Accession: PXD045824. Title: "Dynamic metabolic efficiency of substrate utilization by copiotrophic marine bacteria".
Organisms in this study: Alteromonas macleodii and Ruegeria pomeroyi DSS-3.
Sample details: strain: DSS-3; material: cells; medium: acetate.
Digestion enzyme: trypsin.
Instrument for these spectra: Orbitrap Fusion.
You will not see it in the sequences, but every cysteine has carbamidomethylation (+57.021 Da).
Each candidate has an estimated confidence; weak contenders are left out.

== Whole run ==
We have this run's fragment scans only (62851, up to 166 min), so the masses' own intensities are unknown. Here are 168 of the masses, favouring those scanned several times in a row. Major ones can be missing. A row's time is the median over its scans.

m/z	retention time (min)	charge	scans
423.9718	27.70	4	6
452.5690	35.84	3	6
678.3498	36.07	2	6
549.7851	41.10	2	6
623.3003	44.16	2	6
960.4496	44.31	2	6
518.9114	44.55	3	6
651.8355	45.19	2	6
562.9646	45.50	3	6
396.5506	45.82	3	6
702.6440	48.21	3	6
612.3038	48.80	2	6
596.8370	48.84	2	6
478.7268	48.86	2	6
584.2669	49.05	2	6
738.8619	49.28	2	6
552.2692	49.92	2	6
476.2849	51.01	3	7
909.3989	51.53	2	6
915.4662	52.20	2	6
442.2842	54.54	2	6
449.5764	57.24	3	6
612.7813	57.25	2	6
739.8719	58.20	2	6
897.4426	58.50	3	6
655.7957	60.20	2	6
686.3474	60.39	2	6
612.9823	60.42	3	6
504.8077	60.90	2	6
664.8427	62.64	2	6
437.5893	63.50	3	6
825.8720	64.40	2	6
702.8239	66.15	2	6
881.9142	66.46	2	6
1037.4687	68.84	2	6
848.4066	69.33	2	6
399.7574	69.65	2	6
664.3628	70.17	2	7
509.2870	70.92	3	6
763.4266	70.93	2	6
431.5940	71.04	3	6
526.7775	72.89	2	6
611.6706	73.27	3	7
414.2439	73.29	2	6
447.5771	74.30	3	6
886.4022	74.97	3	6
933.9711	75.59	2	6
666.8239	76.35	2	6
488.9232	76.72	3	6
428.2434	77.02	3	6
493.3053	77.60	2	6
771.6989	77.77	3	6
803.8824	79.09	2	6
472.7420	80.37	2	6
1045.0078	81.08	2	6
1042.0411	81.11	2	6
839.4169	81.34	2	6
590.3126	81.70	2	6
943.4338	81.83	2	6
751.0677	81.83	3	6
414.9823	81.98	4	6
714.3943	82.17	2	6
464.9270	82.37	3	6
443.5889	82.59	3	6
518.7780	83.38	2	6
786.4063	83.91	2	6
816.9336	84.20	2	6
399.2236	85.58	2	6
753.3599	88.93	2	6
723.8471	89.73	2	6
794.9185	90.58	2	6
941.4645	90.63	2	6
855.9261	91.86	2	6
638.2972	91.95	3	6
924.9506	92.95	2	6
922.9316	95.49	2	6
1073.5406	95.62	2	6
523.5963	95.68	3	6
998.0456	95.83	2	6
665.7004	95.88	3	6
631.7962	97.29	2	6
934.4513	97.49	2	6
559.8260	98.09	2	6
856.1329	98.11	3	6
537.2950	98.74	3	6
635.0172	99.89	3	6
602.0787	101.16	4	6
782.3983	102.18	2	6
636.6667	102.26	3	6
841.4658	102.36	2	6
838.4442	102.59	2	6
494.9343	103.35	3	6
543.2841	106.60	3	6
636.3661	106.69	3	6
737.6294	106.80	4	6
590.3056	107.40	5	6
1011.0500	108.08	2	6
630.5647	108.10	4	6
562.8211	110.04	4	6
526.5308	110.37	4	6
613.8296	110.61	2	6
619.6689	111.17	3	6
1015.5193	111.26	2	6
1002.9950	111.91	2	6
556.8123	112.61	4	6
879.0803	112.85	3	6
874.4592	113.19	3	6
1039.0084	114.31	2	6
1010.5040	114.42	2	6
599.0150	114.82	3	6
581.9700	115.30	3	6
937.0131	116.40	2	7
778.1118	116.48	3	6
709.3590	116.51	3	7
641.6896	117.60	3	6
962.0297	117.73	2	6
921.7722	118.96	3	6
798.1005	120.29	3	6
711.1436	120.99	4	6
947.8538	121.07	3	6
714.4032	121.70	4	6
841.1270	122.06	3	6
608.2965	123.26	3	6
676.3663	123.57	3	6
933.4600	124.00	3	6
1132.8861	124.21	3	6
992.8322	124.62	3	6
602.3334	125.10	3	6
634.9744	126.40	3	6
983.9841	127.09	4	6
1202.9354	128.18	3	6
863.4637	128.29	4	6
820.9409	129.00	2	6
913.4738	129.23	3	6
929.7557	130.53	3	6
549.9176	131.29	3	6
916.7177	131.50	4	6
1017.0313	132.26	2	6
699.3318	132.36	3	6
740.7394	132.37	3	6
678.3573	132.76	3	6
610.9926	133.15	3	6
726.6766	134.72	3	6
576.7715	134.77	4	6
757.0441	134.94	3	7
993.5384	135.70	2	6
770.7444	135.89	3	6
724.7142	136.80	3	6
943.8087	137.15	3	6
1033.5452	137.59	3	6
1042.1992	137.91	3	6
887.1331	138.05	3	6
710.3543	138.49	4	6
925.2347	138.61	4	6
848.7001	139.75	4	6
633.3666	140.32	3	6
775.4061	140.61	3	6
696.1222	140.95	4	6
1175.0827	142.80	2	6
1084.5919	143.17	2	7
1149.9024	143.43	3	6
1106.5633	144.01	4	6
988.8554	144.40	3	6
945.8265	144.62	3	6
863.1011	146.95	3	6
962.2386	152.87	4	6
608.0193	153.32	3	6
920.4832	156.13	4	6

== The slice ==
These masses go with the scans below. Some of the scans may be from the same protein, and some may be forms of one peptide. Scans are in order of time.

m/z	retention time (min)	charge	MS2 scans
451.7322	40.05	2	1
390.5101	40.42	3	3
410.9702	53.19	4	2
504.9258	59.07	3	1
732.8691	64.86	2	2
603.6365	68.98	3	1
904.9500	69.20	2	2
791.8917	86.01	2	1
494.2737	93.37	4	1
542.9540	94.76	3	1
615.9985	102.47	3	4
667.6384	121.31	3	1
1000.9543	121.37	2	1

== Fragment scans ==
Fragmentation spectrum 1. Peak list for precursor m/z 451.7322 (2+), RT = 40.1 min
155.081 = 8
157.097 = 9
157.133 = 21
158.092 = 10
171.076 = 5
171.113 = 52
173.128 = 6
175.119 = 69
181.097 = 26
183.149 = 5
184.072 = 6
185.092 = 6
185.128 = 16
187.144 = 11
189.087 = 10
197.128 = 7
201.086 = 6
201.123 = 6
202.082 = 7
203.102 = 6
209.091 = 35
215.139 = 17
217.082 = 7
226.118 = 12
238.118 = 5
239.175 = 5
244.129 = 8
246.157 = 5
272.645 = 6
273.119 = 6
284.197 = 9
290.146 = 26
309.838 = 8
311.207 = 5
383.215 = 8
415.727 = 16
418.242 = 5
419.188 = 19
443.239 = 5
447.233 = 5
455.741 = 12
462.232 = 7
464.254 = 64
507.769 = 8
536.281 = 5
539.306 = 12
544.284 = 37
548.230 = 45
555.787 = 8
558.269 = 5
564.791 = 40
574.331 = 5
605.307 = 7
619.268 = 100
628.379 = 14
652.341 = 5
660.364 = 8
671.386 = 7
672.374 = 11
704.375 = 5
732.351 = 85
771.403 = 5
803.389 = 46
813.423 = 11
Proposed sequence: VALAEEDR - confident
Source protein: Glutathione reductase (gor, Q5LTT4)
Ion assignments: 175.12 -> y1 | 290.15 -> y2 | 419.19 -> y3 | 548.23 -> y4 | 619.27 -> y5 | 732.35 -> y6 | 803.39 -> y7 | 171.11 -> b2 | 284.20 -> b3 | 158.09 -> y1-NH3 | 273.12 -> y2-NH3 | 157.13 -> int AL-CO | 185.13 -> int AL | 201.09 -> int AE

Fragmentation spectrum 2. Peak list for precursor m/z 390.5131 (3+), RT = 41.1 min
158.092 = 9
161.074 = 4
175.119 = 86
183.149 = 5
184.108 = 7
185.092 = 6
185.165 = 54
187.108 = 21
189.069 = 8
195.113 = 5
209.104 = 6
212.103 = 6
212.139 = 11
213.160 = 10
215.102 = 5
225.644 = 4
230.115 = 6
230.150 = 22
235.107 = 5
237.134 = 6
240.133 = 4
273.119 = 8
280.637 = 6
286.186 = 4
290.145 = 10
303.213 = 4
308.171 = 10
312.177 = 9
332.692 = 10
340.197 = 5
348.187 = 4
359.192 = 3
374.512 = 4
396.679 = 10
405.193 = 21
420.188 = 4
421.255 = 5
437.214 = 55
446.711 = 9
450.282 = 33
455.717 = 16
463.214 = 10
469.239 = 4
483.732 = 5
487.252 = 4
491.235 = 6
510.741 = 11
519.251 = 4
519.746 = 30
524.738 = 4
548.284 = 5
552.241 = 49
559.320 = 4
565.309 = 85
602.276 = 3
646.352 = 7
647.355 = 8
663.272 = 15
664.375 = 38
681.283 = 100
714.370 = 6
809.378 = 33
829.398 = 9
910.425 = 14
Proposed sequence: MGATKEDFDR - confident
Source protein: Glutathione reductase (gor, Q5LTT4)
Ion assignments: 175.12 -> y1 | 290.15 -> y2 | 437.21 -> y3 | 552.24 -> y4 | 681.28 -> y5 | 809.38 -> y6 | 405.19 -> y6^2 | 910.43 -> y7 | 455.72 -> y7^2 | 491.24 -> y8^2 | 519.75 -> y9^2 | 189.07 -> b2 | 158.09 -> y1-NH3 | 273.12 -> y2-NH3 | 420.19 -> y3-NH3 | 663.27 -> y5-H2O | 396.68 -> y6-NH3^2 | 446.71 -> y7-H2O^2 | 510.74 -> y9-H2O^2 | 161.07 -> a2 | 212.10 -> int GAT-H2O | 212.14 -> int TK-H2O | 230.12 -> int GAT | 230.15 -> int TK | 359.19 -> int TKE

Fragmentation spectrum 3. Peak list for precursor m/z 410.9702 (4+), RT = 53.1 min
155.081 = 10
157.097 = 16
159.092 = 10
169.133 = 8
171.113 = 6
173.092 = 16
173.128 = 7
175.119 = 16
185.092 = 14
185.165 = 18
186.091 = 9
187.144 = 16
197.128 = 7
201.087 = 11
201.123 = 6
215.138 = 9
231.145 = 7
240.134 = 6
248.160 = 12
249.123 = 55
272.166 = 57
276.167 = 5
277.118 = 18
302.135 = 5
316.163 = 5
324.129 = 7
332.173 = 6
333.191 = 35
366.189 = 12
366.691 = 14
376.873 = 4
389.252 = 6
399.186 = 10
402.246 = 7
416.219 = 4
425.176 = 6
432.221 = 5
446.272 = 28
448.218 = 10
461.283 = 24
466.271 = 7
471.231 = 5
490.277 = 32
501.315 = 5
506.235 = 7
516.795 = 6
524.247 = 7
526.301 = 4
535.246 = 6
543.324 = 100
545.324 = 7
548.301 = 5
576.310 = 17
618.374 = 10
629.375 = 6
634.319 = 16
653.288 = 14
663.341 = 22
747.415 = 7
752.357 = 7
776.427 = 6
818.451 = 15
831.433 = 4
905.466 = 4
Proposed sequence: LVDAHTVELSDGTRK - fairly confident
Source protein: Glutathione reductase (gor, Q5LTT4)
Ion assignments: 461.28 -> y4 | 231.15 -> y4^2 | 576.31 -> y5 | 663.34 -> y6 | 332.17 -> y6^2 | 776.43 -> y7 | 905.47 -> y8 | 185.17 -> a2
Probably co-isolated: AETLAEKPAFR (3+, m/z 411.56): 175.12 -> y1 | 201.09 -> b2 | 302.14 -> b3 | 490.28 -> y4 | 618.37 -> y5 | 747.42 -> y6 | 818.45 -> y7

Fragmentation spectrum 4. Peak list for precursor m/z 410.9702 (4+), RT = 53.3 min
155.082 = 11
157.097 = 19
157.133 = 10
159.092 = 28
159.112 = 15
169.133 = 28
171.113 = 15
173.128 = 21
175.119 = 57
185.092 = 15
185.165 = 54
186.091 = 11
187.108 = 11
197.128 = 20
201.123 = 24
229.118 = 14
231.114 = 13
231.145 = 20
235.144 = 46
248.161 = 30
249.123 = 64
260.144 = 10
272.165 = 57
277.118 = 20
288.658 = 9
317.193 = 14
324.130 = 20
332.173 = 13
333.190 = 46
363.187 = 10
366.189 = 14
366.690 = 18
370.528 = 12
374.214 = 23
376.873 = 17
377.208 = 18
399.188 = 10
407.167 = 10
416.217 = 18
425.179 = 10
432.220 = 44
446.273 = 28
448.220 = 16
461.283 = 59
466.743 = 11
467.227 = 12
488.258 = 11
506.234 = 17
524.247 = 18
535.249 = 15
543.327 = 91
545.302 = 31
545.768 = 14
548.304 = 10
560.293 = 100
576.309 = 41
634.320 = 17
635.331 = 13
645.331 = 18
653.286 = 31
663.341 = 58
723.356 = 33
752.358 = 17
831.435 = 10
The same precursor as scan 3 and at about the same time. The peaks in common include that scan's y4, y4^2, y5, y6 and y6^2.
Proposed sequence: LVDAHTVELSDGTRK - tentative
Source protein: Glutathione reductase (gor, Q5LTT4), if the peptide is right
Ion assignments: 461.28 -> y4 | 231.15 -> y4^2 | 576.31 -> y5 | 288.66 -> y5^2 | 663.34 -> y6 | 332.17 -> y6^2 | 645.33 -> y6-H2O | 185.17 -> a2

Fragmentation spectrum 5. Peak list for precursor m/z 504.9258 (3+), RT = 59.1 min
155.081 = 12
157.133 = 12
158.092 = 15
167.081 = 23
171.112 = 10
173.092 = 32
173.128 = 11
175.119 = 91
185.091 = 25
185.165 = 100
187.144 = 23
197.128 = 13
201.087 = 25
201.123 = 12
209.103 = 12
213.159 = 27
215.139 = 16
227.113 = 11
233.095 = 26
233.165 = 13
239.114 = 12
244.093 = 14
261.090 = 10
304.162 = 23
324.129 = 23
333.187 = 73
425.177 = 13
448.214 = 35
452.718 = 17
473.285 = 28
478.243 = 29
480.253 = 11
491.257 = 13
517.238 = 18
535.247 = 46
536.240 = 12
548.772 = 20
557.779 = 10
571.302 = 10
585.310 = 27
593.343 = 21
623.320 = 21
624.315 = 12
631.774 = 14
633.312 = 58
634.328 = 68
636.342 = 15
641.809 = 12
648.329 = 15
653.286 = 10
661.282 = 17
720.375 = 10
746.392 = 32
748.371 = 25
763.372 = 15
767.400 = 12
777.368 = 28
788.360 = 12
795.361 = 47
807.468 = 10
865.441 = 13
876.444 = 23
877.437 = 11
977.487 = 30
Against scan 3, the neutral mass is about 128.10 Da lighter. Moved by the same mass: that scan's y4 to 333.19 (y3 here), y5 to 448.21 (y4 here), y6 to 535.25 (y5 here), y7 to 648.33 (y6 here), y8 to 777.37 (y7 here).
Proposed sequence: LVDAHTVELSDGTR - confident
Source protein: Glutathione reductase (gor, Q5LTT4)
Ion assignments: 175.12 -> y1 | 333.19 -> y3 | 448.21 -> y4 | 535.25 -> y5 | 648.33 -> y6 | 777.37 -> y7 | 876.44 -> y8 | 977.49 -> y9 | 557.78 -> y10^2 | 213.16 -> b2 | 865.44 -> b8 | 158.09 -> y1-NH3 | 517.24 -> y5-H2O | 548.77 -> y10-H2O^2 | 641.81 -> y12-H2O^2 | 185.17 -> a2 | 324.13 -> int DAH | 425.18 -> int DAHT

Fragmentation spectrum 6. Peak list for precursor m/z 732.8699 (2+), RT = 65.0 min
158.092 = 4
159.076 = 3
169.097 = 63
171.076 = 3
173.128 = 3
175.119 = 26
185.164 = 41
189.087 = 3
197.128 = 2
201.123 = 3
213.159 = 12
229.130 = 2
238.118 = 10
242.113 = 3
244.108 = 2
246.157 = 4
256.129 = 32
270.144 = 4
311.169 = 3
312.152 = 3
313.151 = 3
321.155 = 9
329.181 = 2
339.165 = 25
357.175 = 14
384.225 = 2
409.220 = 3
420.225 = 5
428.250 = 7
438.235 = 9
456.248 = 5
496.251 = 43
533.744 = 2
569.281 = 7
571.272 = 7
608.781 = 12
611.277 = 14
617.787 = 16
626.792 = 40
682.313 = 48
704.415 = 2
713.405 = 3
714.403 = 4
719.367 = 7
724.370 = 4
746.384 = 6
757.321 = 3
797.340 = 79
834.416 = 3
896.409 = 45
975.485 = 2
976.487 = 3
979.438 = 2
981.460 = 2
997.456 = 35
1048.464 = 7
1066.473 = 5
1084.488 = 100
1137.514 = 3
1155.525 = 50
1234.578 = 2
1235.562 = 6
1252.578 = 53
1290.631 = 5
Proposed sequence: LVPASTVDADSYAR - confident
Source protein: HEPN domain-containing protein (SPO1045, Q5LUK9)
Ion assignments: 175.12 -> y1 | 246.16 -> y2 | 409.22 -> y3 | 496.25 -> y4 | 611.28 -> y5 | 682.31 -> y6 | 797.34 -> y7 | 896.41 -> y8 | 997.46 -> y9 | 1084.49 -> y10 | 1155.53 -> y11 | 1252.58 -> y12 | 626.79 -> y12^2 | 213.16 -> b2 | 158.09 -> y1-NH3 | 229.13 -> y2-NH3 | 979.44 -> y9-H2O | 1066.47 -> y10-H2O | 533.74 -> y10-H2O^2 | 1137.51 -> y11-H2O | 1234.58 -> y12-H2O | 1235.56 -> y12-NH3 | 617.79 -> y12-H2O^2 | 185.16 -> a2 | 159.08 -> int AS | 169.10 -> int PA | 171.08 -> int ST-H2O | 173.13 -> int TV-CO | 189.09 -> int ST | 197.13 -> int VP | 201.12 -> int TV | 238.12 -> int PAS-H2O | 256.13 -> int PAS | 357.18 -> int PAST | 456.25 -> int PASTV | 571.27 -> int PASTVD

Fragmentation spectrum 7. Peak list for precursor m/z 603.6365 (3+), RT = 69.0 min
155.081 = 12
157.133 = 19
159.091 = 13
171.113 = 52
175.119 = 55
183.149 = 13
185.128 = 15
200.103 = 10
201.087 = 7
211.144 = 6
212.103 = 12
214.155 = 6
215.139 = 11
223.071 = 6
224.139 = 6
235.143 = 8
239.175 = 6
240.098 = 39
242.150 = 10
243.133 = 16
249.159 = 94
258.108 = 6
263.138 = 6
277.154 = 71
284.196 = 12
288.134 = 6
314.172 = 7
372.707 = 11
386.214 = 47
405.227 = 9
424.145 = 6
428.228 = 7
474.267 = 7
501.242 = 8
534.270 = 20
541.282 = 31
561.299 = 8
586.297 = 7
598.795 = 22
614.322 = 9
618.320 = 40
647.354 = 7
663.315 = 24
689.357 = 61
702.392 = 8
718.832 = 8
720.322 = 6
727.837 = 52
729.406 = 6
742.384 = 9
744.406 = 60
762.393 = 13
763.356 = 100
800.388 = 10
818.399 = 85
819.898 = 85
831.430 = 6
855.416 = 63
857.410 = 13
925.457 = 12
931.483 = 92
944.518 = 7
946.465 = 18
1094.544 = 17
Compared with scan 1, the neutral mass is about 906.44 Da heavier. The peaks in common include that scan's b2, b3 and y1.
Proposed sequence: VALAEEDRYGGTCVIR - confident
Source protein: Glutathione reductase (gor, Q5LTT4)
Ion assignments: 175.12 -> y1 | 762.39 -> y7 | 925.46 -> y8 | 541.28 -> y9^2 | 598.80 -> y10^2 | 663.32 -> y11^2 | 727.84 -> y12^2 | 763.36 -> y13^2 | 819.90 -> y14^2 | 855.42 -> y15^2 | 171.11 -> b2 | 284.20 -> b3 | 718.83 -> y12-H2O^2 | 314.17 -> int LAE
Probably co-isolated: IYIEAGSGIER (2+, m/z 604.32): 277.15 -> b2 | 474.27 -> y4 | 561.30 -> y5 | 618.32 -> y6 | 689.36 -> y7 | 818.40 -> y8 | 931.48 -> y9 | 1094.54 -> y10

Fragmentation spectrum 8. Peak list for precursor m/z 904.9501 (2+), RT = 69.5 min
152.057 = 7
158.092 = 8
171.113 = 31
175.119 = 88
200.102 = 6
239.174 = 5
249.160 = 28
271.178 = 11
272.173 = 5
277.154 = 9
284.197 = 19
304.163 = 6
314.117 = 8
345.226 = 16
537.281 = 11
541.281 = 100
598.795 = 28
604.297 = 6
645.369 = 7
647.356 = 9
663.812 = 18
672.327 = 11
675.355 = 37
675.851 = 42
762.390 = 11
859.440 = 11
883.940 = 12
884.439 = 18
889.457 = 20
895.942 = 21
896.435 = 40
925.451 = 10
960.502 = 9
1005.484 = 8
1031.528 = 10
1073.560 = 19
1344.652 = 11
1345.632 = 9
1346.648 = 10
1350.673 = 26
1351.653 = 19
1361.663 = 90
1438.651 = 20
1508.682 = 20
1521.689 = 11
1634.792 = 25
The same neutral mass as scan 7, at another charge and at about the same time. The peaks in common include scan 7's b2, b3, y1, y7, y8, y9^2 and y10^2.
Proposed sequence: VALAEEDRYGGTCVIR - confident
Source protein: Glutathione reductase (gor, Q5LTT4)
Ion assignments: 175.12 -> y1 | 762.39 -> y7 | 925.45 -> y8 | 541.28 -> y9^2 | 598.80 -> y10^2 | 171.11 -> b2 | 284.20 -> b3 | 884.44 -> b8 | 1521.69 -> b14 | 1634.79 -> b15 | 158.09 -> y1-NH3 | 271.18 -> y2-NH3 | 1508.68 -> y13-NH3 | 895.94 -> precursor-H2O^2 | 896.44 -> precursor-NH3^2

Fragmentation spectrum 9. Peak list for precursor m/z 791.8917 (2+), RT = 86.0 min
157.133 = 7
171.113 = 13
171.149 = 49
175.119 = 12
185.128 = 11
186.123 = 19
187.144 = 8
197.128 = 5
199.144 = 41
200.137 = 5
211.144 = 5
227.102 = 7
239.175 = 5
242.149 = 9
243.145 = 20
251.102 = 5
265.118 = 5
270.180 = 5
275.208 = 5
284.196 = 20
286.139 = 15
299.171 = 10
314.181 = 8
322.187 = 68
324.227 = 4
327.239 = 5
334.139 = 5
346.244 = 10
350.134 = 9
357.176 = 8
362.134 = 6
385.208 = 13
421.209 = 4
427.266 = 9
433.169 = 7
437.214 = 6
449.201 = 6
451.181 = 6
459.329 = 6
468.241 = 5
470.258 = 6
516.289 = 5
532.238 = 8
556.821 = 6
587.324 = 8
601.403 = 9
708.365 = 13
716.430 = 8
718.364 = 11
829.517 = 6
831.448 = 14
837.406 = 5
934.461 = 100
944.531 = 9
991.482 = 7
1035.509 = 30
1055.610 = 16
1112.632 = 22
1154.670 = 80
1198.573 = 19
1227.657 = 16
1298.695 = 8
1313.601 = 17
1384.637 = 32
Proposed sequence: VVADYTPETAVDFR - confident
Source protein: HEPN domain-containing protein (SPO1045, Q5LUK9)
Ion assignments: 175.12 -> y1 | 322.19 -> y2 | 437.21 -> y3 | 708.37 -> y6 | 837.41 -> y7 | 934.46 -> y8 | 1035.51 -> y9 | 1198.57 -> y10 | 1313.60 -> y11 | 1384.64 -> y12 | 199.14 -> b2 | 270.18 -> b3 | 385.21 -> b4 | 171.15 -> a2 | 171.11 -> int VA | 227.10 -> int PE | 265.12 -> int YT | 286.14 -> int VAD | 350.13 -> int ADY | 449.20 -> int VADY | 451.18 -> int ADYT
Probably co-isolated: LAGGKPLLLMAGGQVR (2+, m/z 790.97): 185.13 -> b2 | 242.15 -> b3 | 299.17 -> b4 | 427.27 -> b5 | 516.29 -> y5 | 587.32 -> y6 | 718.36 -> y7 | 831.45 -> y8 | 944.53 -> y9 | 1154.67 -> y11

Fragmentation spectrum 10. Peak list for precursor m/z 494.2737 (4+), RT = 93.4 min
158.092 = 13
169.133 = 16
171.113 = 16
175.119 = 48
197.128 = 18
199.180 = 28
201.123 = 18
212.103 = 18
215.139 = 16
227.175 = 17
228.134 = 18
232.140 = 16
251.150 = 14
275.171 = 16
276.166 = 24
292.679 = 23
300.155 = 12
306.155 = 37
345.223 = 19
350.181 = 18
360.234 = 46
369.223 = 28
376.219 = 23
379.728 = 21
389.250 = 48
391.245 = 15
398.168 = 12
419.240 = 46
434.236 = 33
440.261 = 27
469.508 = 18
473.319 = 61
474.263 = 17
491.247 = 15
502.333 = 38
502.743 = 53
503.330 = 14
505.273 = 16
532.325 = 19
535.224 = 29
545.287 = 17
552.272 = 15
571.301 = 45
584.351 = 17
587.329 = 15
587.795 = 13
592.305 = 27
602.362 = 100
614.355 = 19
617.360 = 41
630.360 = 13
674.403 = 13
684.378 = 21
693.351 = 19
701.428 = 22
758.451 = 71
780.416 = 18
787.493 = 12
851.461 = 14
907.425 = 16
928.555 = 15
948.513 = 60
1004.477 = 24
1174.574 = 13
Proposed sequence: VPNADHLGLEGLGVELGRK - confident
Source protein: Glutathione reductase (gor, Q5LTT4)
Ion assignments: 360.23 -> y3 | 473.32 -> y4 | 602.36 -> y5 | 701.43 -> y6 | 758.45 -> y7 | 379.73 -> y7^2 | 928.56 -> y9 | 614.36 -> y12^2 | 469.51 -> y18^4 | 197.13 -> b2 | 552.27 -> b11^2 | 584.35 -> y5-H2O | 292.68 -> y5-H2O^2 | 169.13 -> a2 | 228.13 -> int GLG | 300.16 -> int GLE | 398.17 -> int PNAD | 535.22 -> int PNADH
Probably co-isolated: IPAHLPAYDILTR (3+, m/z 493.95): 175.12 -> y1 | 276.17 -> y2 | 389.25 -> y3 | 419.24 -> b4 | 502.33 -> y4 | 532.33 -> b5 | 617.36 -> y5 | 851.46 -> y7 | 948.51 -> y8

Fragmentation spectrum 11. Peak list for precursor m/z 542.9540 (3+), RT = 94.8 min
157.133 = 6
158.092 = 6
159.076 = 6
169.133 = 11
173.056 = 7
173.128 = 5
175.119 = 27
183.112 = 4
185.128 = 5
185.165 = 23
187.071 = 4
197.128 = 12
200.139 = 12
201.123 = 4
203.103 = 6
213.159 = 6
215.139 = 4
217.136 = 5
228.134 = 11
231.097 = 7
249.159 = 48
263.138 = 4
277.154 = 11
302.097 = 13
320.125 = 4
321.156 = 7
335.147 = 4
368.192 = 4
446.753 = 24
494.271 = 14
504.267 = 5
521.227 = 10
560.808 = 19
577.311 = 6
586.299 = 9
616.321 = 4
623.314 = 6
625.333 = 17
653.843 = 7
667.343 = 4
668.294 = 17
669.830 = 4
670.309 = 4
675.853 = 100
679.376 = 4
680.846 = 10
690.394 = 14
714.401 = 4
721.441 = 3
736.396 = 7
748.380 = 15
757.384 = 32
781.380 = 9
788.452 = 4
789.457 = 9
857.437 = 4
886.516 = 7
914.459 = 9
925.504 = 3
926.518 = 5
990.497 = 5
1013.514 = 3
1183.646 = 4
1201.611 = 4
Proposed sequence: LYTELDRLEGVYR - confident
Source protein: Glutathione reductase (gor, Q5LTT4)
Ion assignments: 175.12 -> y1 | 494.27 -> y4 | 623.31 -> y5 | 736.40 -> y6 | 446.75 -> y7^2 | 504.27 -> y8^2 | 560.81 -> y9^2 | 625.33 -> y10^2 | 675.85 -> y11^2 | 757.38 -> y12^2 | 277.15 -> b2 | 158.09 -> y1-NH3 | 321.16 -> y2-NH3 | 990.50 -> y8-NH3 | 616.32 -> y10-H2O^2 | 667.34 -> y11-NH3^2 | 748.38 -> y12-H2O^2 | 249.16 -> a2 | 159.08 -> int EG-CO | 187.07 -> int EG | 203.10 -> int TE-CO | 231.10 -> int TE | 263.14 -> int VY

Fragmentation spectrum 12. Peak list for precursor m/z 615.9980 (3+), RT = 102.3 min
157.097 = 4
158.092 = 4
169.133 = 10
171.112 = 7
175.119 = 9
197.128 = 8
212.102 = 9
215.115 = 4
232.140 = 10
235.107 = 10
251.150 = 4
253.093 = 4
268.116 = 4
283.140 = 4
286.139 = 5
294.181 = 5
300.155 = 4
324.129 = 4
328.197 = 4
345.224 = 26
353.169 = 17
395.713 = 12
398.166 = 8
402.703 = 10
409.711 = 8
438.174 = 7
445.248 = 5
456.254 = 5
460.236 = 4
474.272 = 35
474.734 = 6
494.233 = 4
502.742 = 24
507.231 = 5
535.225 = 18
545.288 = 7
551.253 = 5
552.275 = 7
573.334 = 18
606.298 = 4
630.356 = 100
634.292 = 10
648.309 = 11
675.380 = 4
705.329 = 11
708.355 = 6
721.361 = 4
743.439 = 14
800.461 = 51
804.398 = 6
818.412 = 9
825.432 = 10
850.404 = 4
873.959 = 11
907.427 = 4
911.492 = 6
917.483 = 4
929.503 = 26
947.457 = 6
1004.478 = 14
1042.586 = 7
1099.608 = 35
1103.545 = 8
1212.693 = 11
Relative to scan 10, this peptide measures about 128.09 Da lighter. Recurring here: that scan's b2 and b11^2. Moved by the same mass: scan 10's y3 to 232.14 (y2 here), y4 to 345.22 (y3 here), y6 to 573.33 (y5 here), y7 to 630.36 (y6 here), y9 to 800.46 (y8 here).
Proposed sequence: VPNADHLGLEGLGVELGR - confident
Source protein: Glutathione reductase (gor, Q5LTT4)
Ion assignments: 175.12 -> y1 | 232.14 -> y2 | 345.22 -> y3 | 573.33 -> y5 | 630.36 -> y6 | 743.44 -> y7 | 800.46 -> y8 | 929.50 -> y9 | 1042.59 -> y10 | 1099.61 -> y11 | 1212.69 -> y12 | 675.38 -> y13^2 | 825.43 -> y16^2 | 873.96 -> y17^2 | 197.13 -> b2 | 634.29 -> b6 | 804.40 -> b8 | 402.70 -> b8^2 | 917.48 -> b9 | 1103.55 -> b11 | 552.28 -> b11^2 | 158.09 -> y1-NH3 | 215.12 -> y2-NH3 | 328.20 -> y3-NH3 | 456.25 -> y4-H2O | 911.49 -> y9-H2O | 169.13 -> a2 | 606.30 -> a6 | 157.10 -> int GV | 171.11 -> int LG | 212.10 -> int PN | 251.15 -> int HL | 253.09 -> int DH | 283.14 -> int PNA | 286.14 -> int GVE | 300.16 -> int GLE | 324.13 -> int ADH | 398.17 -> int PNAD | 438.17 -> int NADH | 535.23 -> int PNADH | 648.31 -> int PNADHL

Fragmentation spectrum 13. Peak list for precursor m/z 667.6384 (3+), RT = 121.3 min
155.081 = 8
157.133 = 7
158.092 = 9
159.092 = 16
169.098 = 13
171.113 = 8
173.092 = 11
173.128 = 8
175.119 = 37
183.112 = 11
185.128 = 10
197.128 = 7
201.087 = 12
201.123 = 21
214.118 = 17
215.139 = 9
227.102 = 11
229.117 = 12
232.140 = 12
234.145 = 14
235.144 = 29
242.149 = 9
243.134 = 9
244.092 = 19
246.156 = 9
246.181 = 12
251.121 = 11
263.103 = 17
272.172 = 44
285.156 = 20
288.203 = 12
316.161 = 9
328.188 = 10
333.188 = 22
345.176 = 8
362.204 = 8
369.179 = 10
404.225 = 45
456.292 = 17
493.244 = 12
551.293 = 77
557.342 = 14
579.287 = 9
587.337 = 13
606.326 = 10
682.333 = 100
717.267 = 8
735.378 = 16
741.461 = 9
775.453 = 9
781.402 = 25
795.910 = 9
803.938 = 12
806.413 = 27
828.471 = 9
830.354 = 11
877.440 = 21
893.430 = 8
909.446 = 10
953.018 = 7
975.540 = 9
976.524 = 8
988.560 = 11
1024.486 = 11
Proposed sequence: ATNGDEELFDQVMFATGR - confident
Source protein: Glutathione reductase (gor, Q5LTT4)
Ion assignments: 175.12 -> y1 | 232.14 -> y2 | 333.19 -> y3 | 404.23 -> y4 | 551.29 -> y5 | 682.33 -> y6 | 781.40 -> y7 | 1024.49 -> y9 | 173.09 -> b2 | 717.27 -> b7 | 830.35 -> b8 | 158.09 -> y1-NH3 | 316.16 -> y3-NH3 | 155.08 -> b2-H2O
Probably co-isolated: EVIETSPAAEVAAELMQSK (3+, m/z 668.34): 229.12 -> b2 | 234.15 -> y2 | 362.20 -> y3 | 493.24 -> y4 | 606.33 -> y5 | 877.44 -> y8

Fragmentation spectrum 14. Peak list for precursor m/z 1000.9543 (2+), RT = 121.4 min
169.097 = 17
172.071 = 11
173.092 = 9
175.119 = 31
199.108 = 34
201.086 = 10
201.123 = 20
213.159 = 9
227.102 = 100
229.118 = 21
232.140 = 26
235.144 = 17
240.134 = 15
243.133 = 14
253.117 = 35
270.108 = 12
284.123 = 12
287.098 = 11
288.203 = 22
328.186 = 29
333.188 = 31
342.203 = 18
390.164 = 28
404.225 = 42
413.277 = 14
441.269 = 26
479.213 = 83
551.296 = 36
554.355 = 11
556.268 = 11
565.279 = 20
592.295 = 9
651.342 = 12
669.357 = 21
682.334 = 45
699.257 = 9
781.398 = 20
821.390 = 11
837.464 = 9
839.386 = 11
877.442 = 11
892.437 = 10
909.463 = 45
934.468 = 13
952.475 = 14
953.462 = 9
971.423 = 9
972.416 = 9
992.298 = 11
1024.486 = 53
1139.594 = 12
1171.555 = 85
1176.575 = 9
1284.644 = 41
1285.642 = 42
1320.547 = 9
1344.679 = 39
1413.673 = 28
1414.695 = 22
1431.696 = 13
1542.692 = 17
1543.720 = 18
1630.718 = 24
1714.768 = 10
Same neutral mass as scan 13, in a different charge state and at about the same time. The peaks in common include that scan's y1, y2, y3, y4, y5, y6, y7 and y9.
Proposed sequence: ATNGDEELFDQVMFATGR - confident
Source protein: Glutathione reductase (gor, Q5LTT4)
Ion assignments: 175.12 -> y1 | 232.14 -> y2 | 333.19 -> y3 | 404.23 -> y4 | 551.30 -> y5 | 682.33 -> y6 | 781.40 -> y7 | 909.46 -> y8 | 1024.49 -> y9 | 1171.56 -> y10 | 1284.64 -> y11 | 1413.67 -> y12 | 1714.77 -> y15 | 173.09 -> b2 | 892.44 -> y8-NH3 | 270.11 -> b3-NH3 | 699.26 -> b7-H2O | 287.10 -> int NGD | 1285.64 -> y11 13C

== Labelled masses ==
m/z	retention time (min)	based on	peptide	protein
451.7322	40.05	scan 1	VALAEEDR	gor
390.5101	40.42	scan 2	MGATKEDFDR	gor
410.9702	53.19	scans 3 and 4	LVDAHTVELSDGTRK	gor
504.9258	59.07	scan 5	LVDAHTVELSDGTR	gor
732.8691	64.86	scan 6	LVPASTVDADSYAR	HEPN domain-containing protein (Q5LUK9)
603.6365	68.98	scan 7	VALAEEDRYGGTCVIR	gor
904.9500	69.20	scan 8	VALAEEDRYGGTCVIR	gor
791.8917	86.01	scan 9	VVADYTPETAVDFR	HEPN domain-containing protein (Q5LUK9)
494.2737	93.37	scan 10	VPNADHLGLEGLGVELGRK	gor
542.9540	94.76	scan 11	LYTELDRLEGVYR	gor
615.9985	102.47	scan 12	VPNADHLGLEGLGVELGR	gor
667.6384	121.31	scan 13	ATNGDEELFDQVMFATGR	gor
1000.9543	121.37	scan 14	ATNGDEELFDQVMFATGR	gor

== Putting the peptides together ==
- Scans 1, 2, 3, 5, 7, 8, 10, 11, 12, 13 and 14: 9 peptides of Glutathione reductase (gor, Q5LTT4). These scans cover residues 31-46, 88-100, 117-131, 246-282 and 421-430 of its 452 residues. Scan 4 may belong here too.
- Scans 6 and 9: 2 peptides of HEPN domain-containing protein (SPO1045, Q5LUK9). These scans cover residues 32-45 and 132-145 of its 182 residues.